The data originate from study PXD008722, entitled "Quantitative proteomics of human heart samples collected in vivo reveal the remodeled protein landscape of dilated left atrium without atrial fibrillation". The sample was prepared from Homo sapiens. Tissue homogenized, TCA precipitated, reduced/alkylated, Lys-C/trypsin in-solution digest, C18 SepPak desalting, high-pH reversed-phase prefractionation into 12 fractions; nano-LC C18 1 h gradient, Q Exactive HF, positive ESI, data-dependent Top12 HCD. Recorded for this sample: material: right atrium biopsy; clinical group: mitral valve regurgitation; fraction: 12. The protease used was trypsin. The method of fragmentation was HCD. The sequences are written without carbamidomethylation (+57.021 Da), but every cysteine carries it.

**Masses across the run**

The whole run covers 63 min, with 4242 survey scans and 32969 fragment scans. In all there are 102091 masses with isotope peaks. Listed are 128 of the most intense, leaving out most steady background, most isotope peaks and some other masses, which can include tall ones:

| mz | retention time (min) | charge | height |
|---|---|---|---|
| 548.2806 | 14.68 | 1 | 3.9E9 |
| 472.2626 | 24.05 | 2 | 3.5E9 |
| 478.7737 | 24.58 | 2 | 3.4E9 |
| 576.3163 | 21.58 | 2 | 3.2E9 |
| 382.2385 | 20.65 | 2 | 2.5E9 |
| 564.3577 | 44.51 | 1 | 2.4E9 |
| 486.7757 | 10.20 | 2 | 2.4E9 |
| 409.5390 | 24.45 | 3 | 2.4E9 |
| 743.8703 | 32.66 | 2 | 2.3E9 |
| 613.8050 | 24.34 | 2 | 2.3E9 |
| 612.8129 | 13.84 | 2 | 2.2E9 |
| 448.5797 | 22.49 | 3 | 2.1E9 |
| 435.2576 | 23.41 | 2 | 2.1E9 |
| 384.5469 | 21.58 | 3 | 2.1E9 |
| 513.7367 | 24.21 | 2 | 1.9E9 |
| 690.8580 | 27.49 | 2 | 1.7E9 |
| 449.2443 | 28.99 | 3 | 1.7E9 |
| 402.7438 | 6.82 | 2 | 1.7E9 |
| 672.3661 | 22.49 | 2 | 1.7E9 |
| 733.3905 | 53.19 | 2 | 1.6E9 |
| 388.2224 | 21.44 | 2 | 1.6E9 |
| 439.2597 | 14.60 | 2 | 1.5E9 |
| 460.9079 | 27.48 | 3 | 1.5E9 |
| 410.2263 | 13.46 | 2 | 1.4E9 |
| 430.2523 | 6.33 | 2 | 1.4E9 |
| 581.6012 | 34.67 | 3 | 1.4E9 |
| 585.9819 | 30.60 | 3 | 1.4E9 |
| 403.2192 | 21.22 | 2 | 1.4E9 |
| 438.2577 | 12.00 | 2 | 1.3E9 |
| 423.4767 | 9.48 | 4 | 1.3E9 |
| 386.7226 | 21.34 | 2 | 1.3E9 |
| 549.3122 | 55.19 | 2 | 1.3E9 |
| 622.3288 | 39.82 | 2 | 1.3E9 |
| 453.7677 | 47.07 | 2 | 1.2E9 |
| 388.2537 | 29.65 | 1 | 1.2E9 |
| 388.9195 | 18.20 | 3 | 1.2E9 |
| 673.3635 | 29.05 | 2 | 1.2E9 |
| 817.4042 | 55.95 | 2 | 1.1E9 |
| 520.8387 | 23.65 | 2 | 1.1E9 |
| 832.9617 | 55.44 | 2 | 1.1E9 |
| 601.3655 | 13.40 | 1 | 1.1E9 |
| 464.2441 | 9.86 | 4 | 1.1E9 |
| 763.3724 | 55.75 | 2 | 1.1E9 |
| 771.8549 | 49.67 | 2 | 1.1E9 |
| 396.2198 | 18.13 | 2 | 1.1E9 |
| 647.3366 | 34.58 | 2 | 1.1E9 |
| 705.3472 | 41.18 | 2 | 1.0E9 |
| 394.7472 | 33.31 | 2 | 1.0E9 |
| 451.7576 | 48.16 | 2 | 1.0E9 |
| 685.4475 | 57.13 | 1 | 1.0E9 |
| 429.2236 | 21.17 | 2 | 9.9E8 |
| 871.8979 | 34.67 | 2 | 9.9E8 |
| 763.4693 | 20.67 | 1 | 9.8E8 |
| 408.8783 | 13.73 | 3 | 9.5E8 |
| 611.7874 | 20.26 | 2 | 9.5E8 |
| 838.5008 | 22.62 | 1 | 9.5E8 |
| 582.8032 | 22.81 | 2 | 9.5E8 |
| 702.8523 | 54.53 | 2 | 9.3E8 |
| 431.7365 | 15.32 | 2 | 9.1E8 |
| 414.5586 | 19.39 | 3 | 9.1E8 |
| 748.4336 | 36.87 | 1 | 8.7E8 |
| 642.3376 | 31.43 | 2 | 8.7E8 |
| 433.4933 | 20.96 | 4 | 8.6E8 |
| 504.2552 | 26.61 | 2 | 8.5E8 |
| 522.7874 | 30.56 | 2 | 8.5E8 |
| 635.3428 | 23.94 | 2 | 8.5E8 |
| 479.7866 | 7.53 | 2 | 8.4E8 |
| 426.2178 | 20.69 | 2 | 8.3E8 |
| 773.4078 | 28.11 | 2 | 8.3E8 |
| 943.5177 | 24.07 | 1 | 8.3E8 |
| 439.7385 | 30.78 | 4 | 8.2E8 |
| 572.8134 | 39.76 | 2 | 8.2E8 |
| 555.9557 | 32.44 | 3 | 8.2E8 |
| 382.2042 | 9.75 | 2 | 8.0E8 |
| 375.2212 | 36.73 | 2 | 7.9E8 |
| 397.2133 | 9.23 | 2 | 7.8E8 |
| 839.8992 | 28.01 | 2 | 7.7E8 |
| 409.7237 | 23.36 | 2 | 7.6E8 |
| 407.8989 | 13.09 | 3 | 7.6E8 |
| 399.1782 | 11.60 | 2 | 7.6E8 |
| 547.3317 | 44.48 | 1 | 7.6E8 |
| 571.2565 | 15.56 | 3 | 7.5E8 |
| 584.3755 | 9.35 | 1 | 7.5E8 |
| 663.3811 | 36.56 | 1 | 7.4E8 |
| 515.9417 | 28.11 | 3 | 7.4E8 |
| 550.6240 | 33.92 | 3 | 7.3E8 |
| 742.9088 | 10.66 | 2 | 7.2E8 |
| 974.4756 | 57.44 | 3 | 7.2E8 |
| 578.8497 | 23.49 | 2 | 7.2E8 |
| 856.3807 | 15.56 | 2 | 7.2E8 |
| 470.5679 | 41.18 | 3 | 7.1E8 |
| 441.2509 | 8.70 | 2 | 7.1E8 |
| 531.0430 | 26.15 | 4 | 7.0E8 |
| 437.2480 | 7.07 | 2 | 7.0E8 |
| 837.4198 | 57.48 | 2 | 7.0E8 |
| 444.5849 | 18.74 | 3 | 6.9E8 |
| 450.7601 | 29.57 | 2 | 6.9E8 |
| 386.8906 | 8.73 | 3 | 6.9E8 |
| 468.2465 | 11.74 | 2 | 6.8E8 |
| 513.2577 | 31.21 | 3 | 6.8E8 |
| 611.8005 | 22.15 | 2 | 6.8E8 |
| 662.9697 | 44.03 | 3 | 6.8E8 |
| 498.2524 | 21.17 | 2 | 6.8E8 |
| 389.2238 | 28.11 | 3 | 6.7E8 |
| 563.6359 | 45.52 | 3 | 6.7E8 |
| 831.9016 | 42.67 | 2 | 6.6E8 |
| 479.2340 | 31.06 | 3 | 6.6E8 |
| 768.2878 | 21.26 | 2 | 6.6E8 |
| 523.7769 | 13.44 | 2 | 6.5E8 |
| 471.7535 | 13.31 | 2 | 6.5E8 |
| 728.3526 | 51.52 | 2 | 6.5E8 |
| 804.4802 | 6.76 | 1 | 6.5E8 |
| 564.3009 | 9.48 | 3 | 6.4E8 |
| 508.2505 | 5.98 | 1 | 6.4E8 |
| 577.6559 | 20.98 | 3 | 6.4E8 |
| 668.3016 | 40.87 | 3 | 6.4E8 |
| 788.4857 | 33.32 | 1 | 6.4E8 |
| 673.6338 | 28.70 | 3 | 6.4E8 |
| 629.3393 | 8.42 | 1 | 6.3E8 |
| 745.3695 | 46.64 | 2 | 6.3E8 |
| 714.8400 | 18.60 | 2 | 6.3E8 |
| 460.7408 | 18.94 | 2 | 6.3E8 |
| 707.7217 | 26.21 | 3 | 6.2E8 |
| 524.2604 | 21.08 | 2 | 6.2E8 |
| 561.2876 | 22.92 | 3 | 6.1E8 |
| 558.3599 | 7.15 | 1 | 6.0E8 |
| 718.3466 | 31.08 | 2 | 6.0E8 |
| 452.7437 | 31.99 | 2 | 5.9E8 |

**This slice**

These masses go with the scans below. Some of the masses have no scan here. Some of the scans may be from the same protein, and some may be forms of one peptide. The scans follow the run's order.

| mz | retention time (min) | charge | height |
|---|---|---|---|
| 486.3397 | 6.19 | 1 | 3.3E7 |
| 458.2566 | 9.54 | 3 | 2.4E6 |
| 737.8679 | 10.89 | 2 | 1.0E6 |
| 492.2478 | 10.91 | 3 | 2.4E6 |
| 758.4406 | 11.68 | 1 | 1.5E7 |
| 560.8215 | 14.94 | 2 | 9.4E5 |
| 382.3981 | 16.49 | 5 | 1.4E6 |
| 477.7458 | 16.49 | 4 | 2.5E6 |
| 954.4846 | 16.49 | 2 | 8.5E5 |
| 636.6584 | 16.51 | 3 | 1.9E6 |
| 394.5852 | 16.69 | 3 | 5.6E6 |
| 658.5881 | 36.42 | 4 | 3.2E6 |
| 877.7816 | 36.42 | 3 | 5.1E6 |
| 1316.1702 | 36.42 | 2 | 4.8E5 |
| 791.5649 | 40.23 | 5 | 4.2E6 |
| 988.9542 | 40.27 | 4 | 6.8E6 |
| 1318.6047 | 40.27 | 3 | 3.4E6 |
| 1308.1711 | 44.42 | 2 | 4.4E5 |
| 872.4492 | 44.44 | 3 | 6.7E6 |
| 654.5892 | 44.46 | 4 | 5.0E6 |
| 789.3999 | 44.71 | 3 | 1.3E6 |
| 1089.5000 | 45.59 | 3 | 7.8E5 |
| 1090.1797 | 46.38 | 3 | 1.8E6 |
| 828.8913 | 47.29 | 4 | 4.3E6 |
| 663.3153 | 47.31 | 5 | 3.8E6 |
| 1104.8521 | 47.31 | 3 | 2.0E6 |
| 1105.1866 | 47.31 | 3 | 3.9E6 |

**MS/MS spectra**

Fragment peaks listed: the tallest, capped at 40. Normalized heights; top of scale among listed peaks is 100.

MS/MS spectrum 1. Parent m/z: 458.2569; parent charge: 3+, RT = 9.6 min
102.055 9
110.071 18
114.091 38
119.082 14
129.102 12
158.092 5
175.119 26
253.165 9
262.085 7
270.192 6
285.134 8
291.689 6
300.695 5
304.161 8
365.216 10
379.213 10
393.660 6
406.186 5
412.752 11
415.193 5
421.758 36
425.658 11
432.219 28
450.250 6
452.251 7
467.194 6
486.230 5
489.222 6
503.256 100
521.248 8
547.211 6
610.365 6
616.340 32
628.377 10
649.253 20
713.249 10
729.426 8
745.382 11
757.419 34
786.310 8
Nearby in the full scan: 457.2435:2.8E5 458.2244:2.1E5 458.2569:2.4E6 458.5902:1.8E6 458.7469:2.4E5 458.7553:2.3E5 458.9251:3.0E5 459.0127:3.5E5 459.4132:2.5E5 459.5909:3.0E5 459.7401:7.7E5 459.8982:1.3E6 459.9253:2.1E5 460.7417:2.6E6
Best hit: LRKTEEIAQER (firm, 99%)
Annotated peaks:
imm(E) 102.055
y1-NH3 158.092
y1 175.119
b2-NH3 253.165
b2 270.192
y2 304.161
b6++ 379.213
y3-NH3 415.193
y3 432.219
precursor-H2O+++ 452.251
y4-NH3 486.230
y4 503.256
b5-H2O 610.365
y5 616.340
b5 628.377
a6 729.426
y6 745.382
b6 757.419

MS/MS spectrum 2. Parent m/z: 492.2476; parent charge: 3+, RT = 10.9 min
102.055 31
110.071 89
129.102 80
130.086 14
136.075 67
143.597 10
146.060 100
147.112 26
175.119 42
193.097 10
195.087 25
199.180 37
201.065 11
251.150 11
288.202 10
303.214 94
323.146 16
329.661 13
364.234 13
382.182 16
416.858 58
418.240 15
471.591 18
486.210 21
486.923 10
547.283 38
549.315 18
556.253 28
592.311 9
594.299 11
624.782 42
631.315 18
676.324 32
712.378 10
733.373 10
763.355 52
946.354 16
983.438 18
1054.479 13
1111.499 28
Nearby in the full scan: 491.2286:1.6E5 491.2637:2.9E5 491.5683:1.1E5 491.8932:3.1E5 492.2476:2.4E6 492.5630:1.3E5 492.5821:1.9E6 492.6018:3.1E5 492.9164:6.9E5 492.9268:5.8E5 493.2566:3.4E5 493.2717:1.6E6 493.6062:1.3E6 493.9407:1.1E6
Best hit: IIHGAGYSEEDKR (firm, 99%)
Annotated peaks:
imm(E) 102.055
imm(H) 110.071
imm(Y) 136.075
y2-NH3++ 143.597
y1 175.119
internal-HG 195.087
a2 199.180
internal-IH 251.150
y2 303.214
internal-HGAG 323.146
y5-H2O++ 329.661
b3 364.234
y6++ 382.182
y11+++ 416.858
y3 418.240
y4 547.283
b6 549.315
y10++ 556.253
y11++ 624.782
y5 676.324
b7 712.378
y6 763.355
y8 983.438
y9 1054.479
y10 1111.499

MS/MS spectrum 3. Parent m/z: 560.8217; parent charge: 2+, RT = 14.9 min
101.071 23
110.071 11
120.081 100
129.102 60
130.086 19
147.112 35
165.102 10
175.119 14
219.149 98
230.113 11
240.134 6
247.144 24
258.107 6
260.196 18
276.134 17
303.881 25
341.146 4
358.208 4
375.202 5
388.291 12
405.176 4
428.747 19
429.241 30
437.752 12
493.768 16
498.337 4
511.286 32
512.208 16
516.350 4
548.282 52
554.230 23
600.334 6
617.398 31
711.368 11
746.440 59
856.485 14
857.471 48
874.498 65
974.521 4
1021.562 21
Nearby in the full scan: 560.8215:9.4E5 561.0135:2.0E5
Best hit: VFQETQKLK (firm, 99%)
Annotated peaks:
imm(Q) 101.071
imm(F) 120.081
y1-H2O 129.102
y1-NH3 130.086
y1 147.112
a2 219.149
internal-TQ 230.113
b2 247.144
internal-QE 258.107
y2 260.196
internal-FQ 276.134
internal-TQK 358.208
b3 375.202
y3 388.291
internal-FQE 405.176
y7-H2O++ 428.747
y7-NH3++ 429.241
y7++ 437.752
y4-H2O 498.337
y8++ 511.286
y4 516.350
y5 617.398
y6 746.440
y7-H2O 856.485
y7-NH3 857.471
y7 874.498
b8 974.521
y8 1021.562

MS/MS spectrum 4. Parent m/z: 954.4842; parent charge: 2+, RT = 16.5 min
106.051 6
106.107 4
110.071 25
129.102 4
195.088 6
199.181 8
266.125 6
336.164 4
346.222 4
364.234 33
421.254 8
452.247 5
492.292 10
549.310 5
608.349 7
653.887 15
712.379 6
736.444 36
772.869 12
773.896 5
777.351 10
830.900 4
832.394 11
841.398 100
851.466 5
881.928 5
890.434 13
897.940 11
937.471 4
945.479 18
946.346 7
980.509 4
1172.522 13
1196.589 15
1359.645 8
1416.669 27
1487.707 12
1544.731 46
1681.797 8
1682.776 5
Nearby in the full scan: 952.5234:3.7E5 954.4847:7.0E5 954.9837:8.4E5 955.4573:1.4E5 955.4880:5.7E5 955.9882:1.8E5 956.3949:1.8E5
Compared with scan 2, this peptide measures about 433.23 Da heavier. The peaks in common include that scan's b3, b6 and b7. Shifted by that mass: scan 2's y1 to 608.349 (y5 here), y2 to 736.444 (y6 here), y3 to 851.466 (y7 here), y4 to 980.509 (y8 here), y6 to 1196.589 (y10 here).
Best hit: IIHGAGYSEEDKRGFTK (firm, 99%)
Annotated peaks:
imm(H) 110.071
y1-H2O 129.102
internal-HG 195.088
a2 199.181
internal-HGA 266.125
b3-H2O 346.222
b3 364.234
b4 421.254
y4 452.247
b5 492.292
b6 549.310
y5 608.349
b7 712.379
y6 736.444
y14++ 772.869
b15++ 830.900
y15-H2O++ 832.394
y15++ 841.398
y7 851.466
y16++ 897.940
precursor-H2O++ 945.479
y8 980.509
b11 1172.522
y10 1196.589
y11 1359.645
y12 1416.669
y13 1487.707
y14 1544.731
y15 1681.797

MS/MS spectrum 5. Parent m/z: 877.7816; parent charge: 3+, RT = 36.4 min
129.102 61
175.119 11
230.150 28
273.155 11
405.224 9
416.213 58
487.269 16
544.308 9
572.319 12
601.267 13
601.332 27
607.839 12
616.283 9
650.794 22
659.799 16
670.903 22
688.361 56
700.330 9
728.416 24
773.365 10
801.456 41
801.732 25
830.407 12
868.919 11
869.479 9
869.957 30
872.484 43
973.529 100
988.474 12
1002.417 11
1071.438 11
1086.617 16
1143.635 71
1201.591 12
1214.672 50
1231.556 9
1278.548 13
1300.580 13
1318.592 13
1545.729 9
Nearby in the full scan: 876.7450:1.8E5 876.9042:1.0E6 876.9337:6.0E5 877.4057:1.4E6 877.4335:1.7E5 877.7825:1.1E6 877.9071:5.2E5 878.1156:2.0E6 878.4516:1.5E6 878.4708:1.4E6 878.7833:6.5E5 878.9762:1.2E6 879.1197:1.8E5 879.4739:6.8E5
Best hit: TKPQDM(ox)ISAGGESVAGITAISGKPGDK (firm, 99%)
Annotated peaks:
y1-H2O 129.102
b2 230.150
internal-SGK 273.155
y4 416.213
y10++ 487.269
y5 544.308
y12++ 572.319
internal-PQDM(ox)I 601.267
y6 601.332
y13++ 607.839
b12++ 616.283
b13-H2O++ 650.794
b13++ 659.799
y7 688.361
b14-H2O++ 700.330
b16++ 773.365
b7 830.407
y9 872.484
y10 973.529
b9 988.474
y11 1086.617
y12 1143.635
y25++ 1201.591
y13 1214.672
b12 1231.556
b13-H2O 1300.580
b13 1318.592
b16 1545.729

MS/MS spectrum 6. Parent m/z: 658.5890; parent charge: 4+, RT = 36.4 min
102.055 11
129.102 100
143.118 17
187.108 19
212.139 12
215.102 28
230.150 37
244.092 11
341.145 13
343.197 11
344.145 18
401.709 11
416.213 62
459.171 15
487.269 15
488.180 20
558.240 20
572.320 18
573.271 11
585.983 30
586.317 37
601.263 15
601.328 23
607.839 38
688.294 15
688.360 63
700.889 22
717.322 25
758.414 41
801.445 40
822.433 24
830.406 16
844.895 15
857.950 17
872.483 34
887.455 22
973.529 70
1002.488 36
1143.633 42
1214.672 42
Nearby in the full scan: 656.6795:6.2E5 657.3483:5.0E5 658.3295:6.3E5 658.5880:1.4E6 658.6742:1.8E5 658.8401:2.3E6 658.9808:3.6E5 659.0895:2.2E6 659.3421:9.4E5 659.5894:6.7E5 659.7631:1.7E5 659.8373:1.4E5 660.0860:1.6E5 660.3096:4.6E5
Same neutral mass as scan 5, in a different charge state and at about the same time. The peaks in common include that scan's y7, y9, y10, y10++, y12, y12++, y13 and y13++.
Best hit: TKPQDM(ox)ISAGGESVAGITAISGKPGDK (firm, 99%)
Annotated peaks:
imm(E) 102.055
y1-H2O 129.102
internal-SV 187.108
b2-H2O 212.139
b2 230.150
internal-QD 244.092
internal-PQD 341.145
internal-AGIT 343.197
y4 416.213
y10++ 487.269
internal-PQDM(ox) 488.180
y12++ 572.320
internal-PQDM(ox)I 601.263
y6 601.328
y13++ 607.839
internal-PQDM(ox)IS 688.294
y7 688.360
y15++ 700.889
b6 717.322
y8 801.445
y18++ 822.433
b7 830.406
y19++ 857.950
y9 872.483
y10 973.529
y12 1143.633
y13 1214.672

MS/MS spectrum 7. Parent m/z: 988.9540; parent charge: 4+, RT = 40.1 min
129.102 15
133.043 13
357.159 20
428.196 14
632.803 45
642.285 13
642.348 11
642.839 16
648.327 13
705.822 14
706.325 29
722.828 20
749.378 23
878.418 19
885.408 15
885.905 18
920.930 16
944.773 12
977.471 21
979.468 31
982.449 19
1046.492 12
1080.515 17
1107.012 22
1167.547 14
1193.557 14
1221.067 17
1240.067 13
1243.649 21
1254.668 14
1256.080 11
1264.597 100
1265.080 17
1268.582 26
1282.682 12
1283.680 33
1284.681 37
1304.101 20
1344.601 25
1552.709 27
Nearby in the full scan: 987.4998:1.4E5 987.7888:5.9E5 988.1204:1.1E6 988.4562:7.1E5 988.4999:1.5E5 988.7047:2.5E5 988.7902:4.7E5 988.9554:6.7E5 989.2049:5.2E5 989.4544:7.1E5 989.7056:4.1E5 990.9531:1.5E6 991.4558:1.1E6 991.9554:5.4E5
Best hit: KSEDSKKPADDQDPIDALSGDLDSCPSTTETSQNTAK picked at isotope +1 (good, 90%)
Annotated peaks:
y1-H2O 129.102
imm(C(cam)) 133.043
y12++ 632.803
y6 648.327
b13++ 722.828
y7 749.378
y8 878.418
b16++ 885.408
b16++ isotope 885.905
b17++ 920.930
b18++ 977.471
y9 979.468
y10 1080.515
b21++ 1107.012
y11 1167.547
b23++ 1221.067
b24-NH3++ 1256.080
y12 1264.597
b25++ 1344.601

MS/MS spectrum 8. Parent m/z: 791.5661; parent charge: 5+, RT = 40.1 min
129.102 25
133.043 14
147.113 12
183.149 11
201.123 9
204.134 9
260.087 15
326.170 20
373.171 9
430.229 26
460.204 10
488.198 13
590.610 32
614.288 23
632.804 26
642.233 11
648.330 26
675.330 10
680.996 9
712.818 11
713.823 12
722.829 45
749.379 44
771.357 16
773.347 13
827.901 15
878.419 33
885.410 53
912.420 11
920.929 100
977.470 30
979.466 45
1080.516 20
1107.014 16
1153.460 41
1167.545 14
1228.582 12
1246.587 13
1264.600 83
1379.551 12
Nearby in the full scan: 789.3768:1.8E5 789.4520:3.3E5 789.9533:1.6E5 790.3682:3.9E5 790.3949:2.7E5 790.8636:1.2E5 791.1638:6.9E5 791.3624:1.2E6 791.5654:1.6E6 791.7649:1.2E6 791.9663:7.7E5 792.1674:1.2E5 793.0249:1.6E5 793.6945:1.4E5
Best hit: KSEDSKKPADDQDPIDALSGDLDSCPSTTETSQNTAK picked at isotope +2 (firm, 99%)
Annotated peaks:
y1-H2O 129.102
imm(C(cam)) 133.043
y1 147.113
y2-NH3 201.123
internal-SGD 260.087
internal-DPI 326.170
internal-LSGD 373.171
b4 460.204
b16+++ 590.610
b17+++ 614.288
y12++ 632.804
internal-PADDQD 642.233
y6 648.330
b6 675.330
b19+++ 680.996
y13++ 712.818
b13-H2O++ 713.823
b13++ 722.829
y7 749.379
b14++ 771.357
b15++ 827.901
y8 878.419
b16++ 885.410
b17-NH3++ 912.420
b17++ 920.929
b18++ 977.470
y9 979.466
y10 1080.516
b21++ 1107.014
y11 1167.545
y12-H2O 1246.587
y12 1264.600

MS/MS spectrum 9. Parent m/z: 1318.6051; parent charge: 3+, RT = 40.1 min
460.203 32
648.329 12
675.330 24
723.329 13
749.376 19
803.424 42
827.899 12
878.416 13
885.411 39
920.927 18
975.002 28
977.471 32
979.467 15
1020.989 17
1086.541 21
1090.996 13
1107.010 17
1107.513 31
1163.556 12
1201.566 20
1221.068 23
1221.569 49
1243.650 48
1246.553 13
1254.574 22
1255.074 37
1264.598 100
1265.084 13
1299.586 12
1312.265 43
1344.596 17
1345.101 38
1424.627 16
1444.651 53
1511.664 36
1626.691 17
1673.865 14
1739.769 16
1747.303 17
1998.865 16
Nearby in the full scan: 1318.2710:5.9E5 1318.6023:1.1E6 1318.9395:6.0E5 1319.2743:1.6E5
Best hit: KSEDSKKPADDQDPIDALSGDLDSCPSTTETSQNTAK picked at isotope +2 (firm, 99%)
Annotated peaks:
b4 460.203
y6 648.329
b6 675.330
y7 749.376
b7 803.424
b15++ 827.899
y8 878.416
b16++ 885.411
b17++ 920.927
b18++ 977.471
y9 979.467
b19++ 1020.989
b10 1086.541
b21++ 1107.010
b21++ isotope 1107.513
b22++ 1163.556
b11 1201.566
b23++ 1221.068
b23++ isotope 1221.569
y24++ 1254.574
y24++ isotope 1255.074
y12 1264.598
precursor-NH3+++ 1312.265
b25++ 1344.596
b25++ isotope 1345.101
y13 1424.627
b13 1444.651
y14 1511.664
y15 1626.691
y16 1739.769
y19 1998.865

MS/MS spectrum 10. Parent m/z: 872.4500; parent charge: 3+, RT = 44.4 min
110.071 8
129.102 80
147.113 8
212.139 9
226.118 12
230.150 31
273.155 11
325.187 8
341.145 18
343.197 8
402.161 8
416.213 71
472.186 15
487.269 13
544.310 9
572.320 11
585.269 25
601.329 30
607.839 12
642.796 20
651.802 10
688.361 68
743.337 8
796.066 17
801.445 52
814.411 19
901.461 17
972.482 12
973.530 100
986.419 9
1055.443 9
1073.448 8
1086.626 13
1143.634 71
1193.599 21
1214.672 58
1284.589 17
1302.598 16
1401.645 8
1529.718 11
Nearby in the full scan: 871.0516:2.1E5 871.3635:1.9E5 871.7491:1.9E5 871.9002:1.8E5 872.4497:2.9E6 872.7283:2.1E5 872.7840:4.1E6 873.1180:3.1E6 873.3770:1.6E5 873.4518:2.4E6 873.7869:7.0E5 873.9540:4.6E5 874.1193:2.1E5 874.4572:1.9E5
Against scan 5, the neutral mass is about 15.99 Da lighter. Shared peaks include that scan's y6, y7, y10, y10++, y12, y12++, y13 and y13++. Moved by the same mass, divided by the ion's charge: that scan's b7 to 814.411, b9 to 972.482, b13 to 1302.598, b13++ to 651.802, b16 to 1529.718.
Best hit: TKPQDMISAGGESVAGITAISGKPGDK (firm, 99%)
Annotated peaks:
y1-H2O 129.102
y1 147.113
b2-H2O 212.139
internal-PQ 226.118
b2 230.150
internal-SGK 273.155
internal-PQD 341.145
internal-AGIT 343.197
y4 416.213
internal-PQDM 472.186
y10++ 487.269
y5 544.310
y12++ 572.320
internal-PQDMI 585.269
y6 601.329
y13++ 607.839
b13-H2O++ 642.796
b13++ 651.802
y7 688.361
y25+++ 796.066
y8 801.445
b7 814.411
b9 972.482
y10 973.530
y12 1143.634
y25++ 1193.599
y13 1214.672
b13-H2O 1284.589
b13 1302.598
b16 1529.718

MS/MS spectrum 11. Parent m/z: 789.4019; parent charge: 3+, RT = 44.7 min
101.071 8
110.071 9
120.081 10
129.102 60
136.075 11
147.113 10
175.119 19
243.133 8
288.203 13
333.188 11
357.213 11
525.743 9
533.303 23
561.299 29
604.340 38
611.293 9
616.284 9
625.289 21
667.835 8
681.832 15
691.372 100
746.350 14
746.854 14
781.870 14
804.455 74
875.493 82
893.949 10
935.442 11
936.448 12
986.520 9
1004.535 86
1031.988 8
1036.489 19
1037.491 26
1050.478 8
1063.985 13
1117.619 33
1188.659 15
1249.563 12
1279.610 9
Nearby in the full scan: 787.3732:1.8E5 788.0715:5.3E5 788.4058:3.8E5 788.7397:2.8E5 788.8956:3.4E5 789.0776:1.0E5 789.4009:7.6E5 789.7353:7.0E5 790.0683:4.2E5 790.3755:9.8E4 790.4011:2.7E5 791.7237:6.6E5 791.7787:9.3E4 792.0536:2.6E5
Best hit: KVEKDTM(ox)SDQALEALSASLGTR (firm, 99%)
Annotated peaks:
imm(Q) 101.071
y1 175.119
internal-LE 243.133
y3 333.188
b3 357.213
b9++ 525.743
y5 533.303
y6 604.340
b11-H2O++ 616.284
b11++ 625.289
b12++ 681.832
y7 691.372
b13++ 746.350
b13++ isotope 746.854
b14++ 781.870
y8 804.455
y9 875.493
b8 935.442
b8 isotope 936.448
y10-H2O 986.520
y10 1004.535
b20-NH3++ 1037.491
b9 1050.478
y11 1117.619
y12 1188.659
b11 1249.563

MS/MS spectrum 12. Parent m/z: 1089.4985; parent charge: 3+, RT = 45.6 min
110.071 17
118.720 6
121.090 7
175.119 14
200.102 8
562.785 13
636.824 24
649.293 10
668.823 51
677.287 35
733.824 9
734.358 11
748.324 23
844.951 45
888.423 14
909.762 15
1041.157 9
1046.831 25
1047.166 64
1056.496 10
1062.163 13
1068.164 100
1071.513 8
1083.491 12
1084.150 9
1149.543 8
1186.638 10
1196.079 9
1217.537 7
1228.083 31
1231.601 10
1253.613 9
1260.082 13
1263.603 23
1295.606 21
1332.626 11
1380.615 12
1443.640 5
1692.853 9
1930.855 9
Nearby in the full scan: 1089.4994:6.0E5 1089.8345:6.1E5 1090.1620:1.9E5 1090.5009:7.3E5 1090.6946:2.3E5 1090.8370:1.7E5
Best hit: (pyro)-QEEGLHAGTM(ox)LTTFTAQDPDRYM(ox)QQNIR (tentative, 60%)
Annotated peaks:
imm(H) 110.071
y1 175.119
y8++ 562.785
y10-CH4SO++ 636.824
a6 649.293
y10++ 668.823
b6 677.287
b7 748.324
precursor-CH4SO+++ 1068.164
precursor-H2O+++ 1083.491
y21-CH4SO++ 1228.083
y21++ 1260.082
y22-CH4SO++ 1263.603
y22++ 1295.606
b18 1930.855

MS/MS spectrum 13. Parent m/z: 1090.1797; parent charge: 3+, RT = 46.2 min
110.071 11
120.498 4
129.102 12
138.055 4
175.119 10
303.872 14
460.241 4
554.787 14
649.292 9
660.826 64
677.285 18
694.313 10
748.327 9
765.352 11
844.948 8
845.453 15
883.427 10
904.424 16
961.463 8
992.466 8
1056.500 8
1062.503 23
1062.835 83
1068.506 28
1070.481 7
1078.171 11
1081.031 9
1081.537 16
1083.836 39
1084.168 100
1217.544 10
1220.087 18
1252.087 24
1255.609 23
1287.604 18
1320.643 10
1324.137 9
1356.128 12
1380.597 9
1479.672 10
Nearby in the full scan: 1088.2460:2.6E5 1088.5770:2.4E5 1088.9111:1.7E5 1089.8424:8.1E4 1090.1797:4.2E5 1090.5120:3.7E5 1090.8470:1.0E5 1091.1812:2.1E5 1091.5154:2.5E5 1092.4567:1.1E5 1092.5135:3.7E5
Best hit: QEEGLHAGTM(ox)LTTFTAQDPDRYMQQNIR picked at isotope +1 (good, 90%)
Annotated peaks:
imm(H) 110.071
y1 175.119
y8++ 554.787
y10++ 660.826
b6-NH3 677.285
b6 694.313
b7-NH3 748.327
b7 765.352
y16++ 992.466
precursor-CH4SO+++ 1068.506
precursor-H2O+++ 1083.836
precursor-NH3+++ 1084.168
y21-CH4SO++ 1220.087
y21++ 1252.087
y22-CH4SO++ 1255.609
y22++ 1287.604
y10 1320.643
y23-CH4SO++ 1324.137
y23++ 1356.128

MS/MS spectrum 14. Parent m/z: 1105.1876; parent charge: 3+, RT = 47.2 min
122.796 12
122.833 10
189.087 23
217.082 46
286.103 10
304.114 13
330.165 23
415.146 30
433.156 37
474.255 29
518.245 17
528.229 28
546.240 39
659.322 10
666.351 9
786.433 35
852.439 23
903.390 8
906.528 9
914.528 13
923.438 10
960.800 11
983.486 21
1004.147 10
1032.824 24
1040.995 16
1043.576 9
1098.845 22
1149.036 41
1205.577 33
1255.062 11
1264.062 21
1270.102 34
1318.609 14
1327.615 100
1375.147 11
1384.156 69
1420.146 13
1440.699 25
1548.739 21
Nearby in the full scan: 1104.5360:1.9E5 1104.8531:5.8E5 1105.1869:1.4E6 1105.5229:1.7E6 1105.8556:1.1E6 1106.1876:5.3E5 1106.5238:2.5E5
Best hit: SESELIDELSEDFDRSECKEKPSKPTEK picked at isotope +1 (firm, 99%)
Annotated peaks:
a2 189.087
b2 217.082
b3-H2O 286.103
b3 304.114
internal-SEL 330.165
b4-H2O 415.146
b4 433.156
y4 474.255
a5 518.245
b5-H2O 528.229
b5 546.240
b6 659.322
y11++ 666.351
y7 786.433
y14++ 852.439
b8 903.390
y8 914.528
y16++ 983.486
y26+++ 1032.824
y17++ 1040.995
y9 1043.576
precursor-H2O+++ 1098.845
y19++ 1149.036
y20++ 1205.577
b21-H2O++ 1255.062
b21++ 1264.062
y21++ 1270.102
y22-H2O++ 1318.609
y22++ 1327.615
y23-H2O++ 1375.147
y23++ 1384.156
b24++ 1420.146
y24++ 1440.699
y26++ 1548.739

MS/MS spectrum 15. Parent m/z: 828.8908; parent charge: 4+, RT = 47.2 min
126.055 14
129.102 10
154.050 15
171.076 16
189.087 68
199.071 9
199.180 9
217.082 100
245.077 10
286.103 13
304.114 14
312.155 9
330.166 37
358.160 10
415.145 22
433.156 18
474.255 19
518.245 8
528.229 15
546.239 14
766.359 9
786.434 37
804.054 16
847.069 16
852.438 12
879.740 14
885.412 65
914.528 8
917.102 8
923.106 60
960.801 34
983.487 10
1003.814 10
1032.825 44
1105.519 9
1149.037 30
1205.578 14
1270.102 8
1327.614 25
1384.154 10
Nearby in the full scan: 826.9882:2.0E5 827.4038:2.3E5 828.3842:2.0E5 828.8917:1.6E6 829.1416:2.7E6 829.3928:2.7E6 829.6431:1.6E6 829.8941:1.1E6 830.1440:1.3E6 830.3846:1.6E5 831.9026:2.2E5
Best hit: SESELIDELSEDFDRSECKEKPSKPTEK (firm, 99%)
Annotated peaks:
y1-H2O 129.102
a2 189.087
b2-H2O 199.071
b2 217.082
internal-DE 245.077
b3-H2O 286.103
b3 304.114
internal-SEL-H2O 312.155
internal-SEL 330.166
internal-IDE 358.160
b4-H2O 415.145
b4 433.156
y4 474.255
a5 518.245
b5-H2O 528.229
b5 546.239
y19+++ 766.359
y7 786.434
y20+++ 804.054
y21+++ 847.069
y14++ 852.438
y22+++ 885.412
y8 914.528
y23+++ 923.106
y24+++ 960.801
y16++ 983.487
y25+++ 1003.814
y26+++ 1032.825
y18++ 1105.519
y19++ 1149.037
y20++ 1205.578
y21++ 1270.102
y22++ 1327.614
y23++ 1384.154

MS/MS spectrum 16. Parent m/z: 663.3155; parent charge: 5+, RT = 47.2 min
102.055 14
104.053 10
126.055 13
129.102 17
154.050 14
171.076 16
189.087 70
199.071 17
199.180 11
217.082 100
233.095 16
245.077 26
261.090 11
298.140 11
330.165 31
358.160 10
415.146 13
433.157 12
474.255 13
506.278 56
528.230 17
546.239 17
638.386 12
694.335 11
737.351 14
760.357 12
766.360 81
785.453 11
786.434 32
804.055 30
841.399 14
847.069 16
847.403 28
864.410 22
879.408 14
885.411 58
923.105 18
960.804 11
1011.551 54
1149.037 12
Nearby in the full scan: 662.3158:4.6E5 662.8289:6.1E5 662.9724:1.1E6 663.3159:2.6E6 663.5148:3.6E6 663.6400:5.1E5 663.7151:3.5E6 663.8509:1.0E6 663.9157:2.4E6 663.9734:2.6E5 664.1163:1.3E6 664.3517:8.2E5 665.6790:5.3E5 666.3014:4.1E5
The same neutral mass as scan 15, in a different charge state and at about the same time. Recurring here: scan 15's y7, y19++, y19+++, y20+++, y21+++, y22+++, y23+++ and y24+++.
Best hit: SESELIDELSEDFDRSECKEKPSKPTEK (good, 90%)
Annotated peaks:
imm(E) 102.055
y1-H2O 129.102
a2 189.087
b2-H2O 199.071
b2 217.082
internal-DE 245.077
internal-SEL 330.165
internal-IDE 358.160
b4-H2O 415.146
b4 433.157
y4 474.255
b5-H2O 528.230
b5 546.239
y17+++ 694.335
y18+++ 737.351
y19+++ 766.360
y7 786.434
y20+++ 804.055
y21+++ 847.069
y21+++ isotope 847.403
y22+++ 885.411
y23+++ 923.105
y24+++ 960.804
y19++ 1149.037

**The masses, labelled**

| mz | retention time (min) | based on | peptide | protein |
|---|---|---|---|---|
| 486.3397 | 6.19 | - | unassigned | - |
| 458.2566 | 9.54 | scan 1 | LRKTEEIAQER | KIF13A (or a close relative) |
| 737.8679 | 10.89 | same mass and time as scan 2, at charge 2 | IIHGAGYSEEDKR | GNA11 |
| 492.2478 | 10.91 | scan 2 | IIHGAGYSEEDKR | GNA11 |
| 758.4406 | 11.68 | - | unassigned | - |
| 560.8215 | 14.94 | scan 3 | VFQETQKLK | MRPS15 |
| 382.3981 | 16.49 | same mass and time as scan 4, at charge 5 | IIHGAGYSEEDKRGFTK | GNA11 |
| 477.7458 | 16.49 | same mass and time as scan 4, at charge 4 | IIHGAGYSEEDKRGFTK | GNA11 |
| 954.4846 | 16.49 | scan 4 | IIHGAGYSEEDKRGFTK | GNA11 |
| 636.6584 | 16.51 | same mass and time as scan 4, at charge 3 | IIHGAGYSEEDKRGFTK | GNA11 |
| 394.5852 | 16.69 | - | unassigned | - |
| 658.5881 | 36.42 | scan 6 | TKPQDM(ox)ISAGGESVAGITAISGKPGDK | CAST |
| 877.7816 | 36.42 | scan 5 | TKPQDM(ox)ISAGGESVAGITAISGKPGDK | CAST |
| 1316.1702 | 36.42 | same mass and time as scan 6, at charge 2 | TKPQDM(ox)ISAGGESVAGITAISGKPGDK | CAST |
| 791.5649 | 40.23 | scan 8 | KSEDSKKPADDQDPIDALSGDLDSCPSTTETSQNTAK picked at isotope +2 | CAST |
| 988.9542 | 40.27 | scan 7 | KSEDSKKPADDQDPIDALSGDLDSCPSTTETSQNTAK picked at isotope +1 | CAST |
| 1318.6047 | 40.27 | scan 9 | KSEDSKKPADDQDPIDALSGDLDSCPSTTETSQNTAK picked at isotope +2 | CAST |
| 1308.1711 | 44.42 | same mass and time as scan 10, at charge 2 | TKPQDMISAGGESVAGITAISGKPGDK | CAST |
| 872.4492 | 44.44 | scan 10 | TKPQDMISAGGESVAGITAISGKPGDK | CAST |
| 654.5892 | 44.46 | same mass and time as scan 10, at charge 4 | TKPQDMISAGGESVAGITAISGKPGDK | CAST |
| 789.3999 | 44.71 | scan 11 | KVEKDTM(ox)SDQALEALSASLGTR | CAST |
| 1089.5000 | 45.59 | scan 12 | (pyro)-QEEGLHAGTM(ox)LTTFTAQDPDRYM(ox)QQNIR (uncertain) | CDH2, if the peptide is right |
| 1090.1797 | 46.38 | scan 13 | QEEGLHAGTM(ox)LTTFTAQDPDRYMQQNIR picked at isotope +1 | CDH2 |
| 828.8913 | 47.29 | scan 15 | SESELIDELSEDFDRSECKEKPSKPTEK | CAST |
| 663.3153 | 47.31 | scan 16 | SESELIDELSEDFDRSECKEKPSKPTEK | CAST |
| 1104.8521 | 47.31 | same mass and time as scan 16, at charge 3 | SESELIDELSEDFDRSECKEKPSKPTEK | CAST |
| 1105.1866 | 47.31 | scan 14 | SESELIDELSEDFDRSECKEKPSKPTEK picked at isotope +1 | CAST |

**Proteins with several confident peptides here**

- Scans 2 and 4: 2 peptides of Guanine nucleotide-binding protein subunit alpha-11 (GNA11, P29992). These scans cover residues 61-77 of its 359 residues.
- Scans 5, 6, 7, 8, 9, 10, 11, 14, 15 and 16: 4 peptides of Calpastatin (CAST, P20810). These scans cover residues 101-127, 280-301, 364-391 and 637-673 of its 708 residues.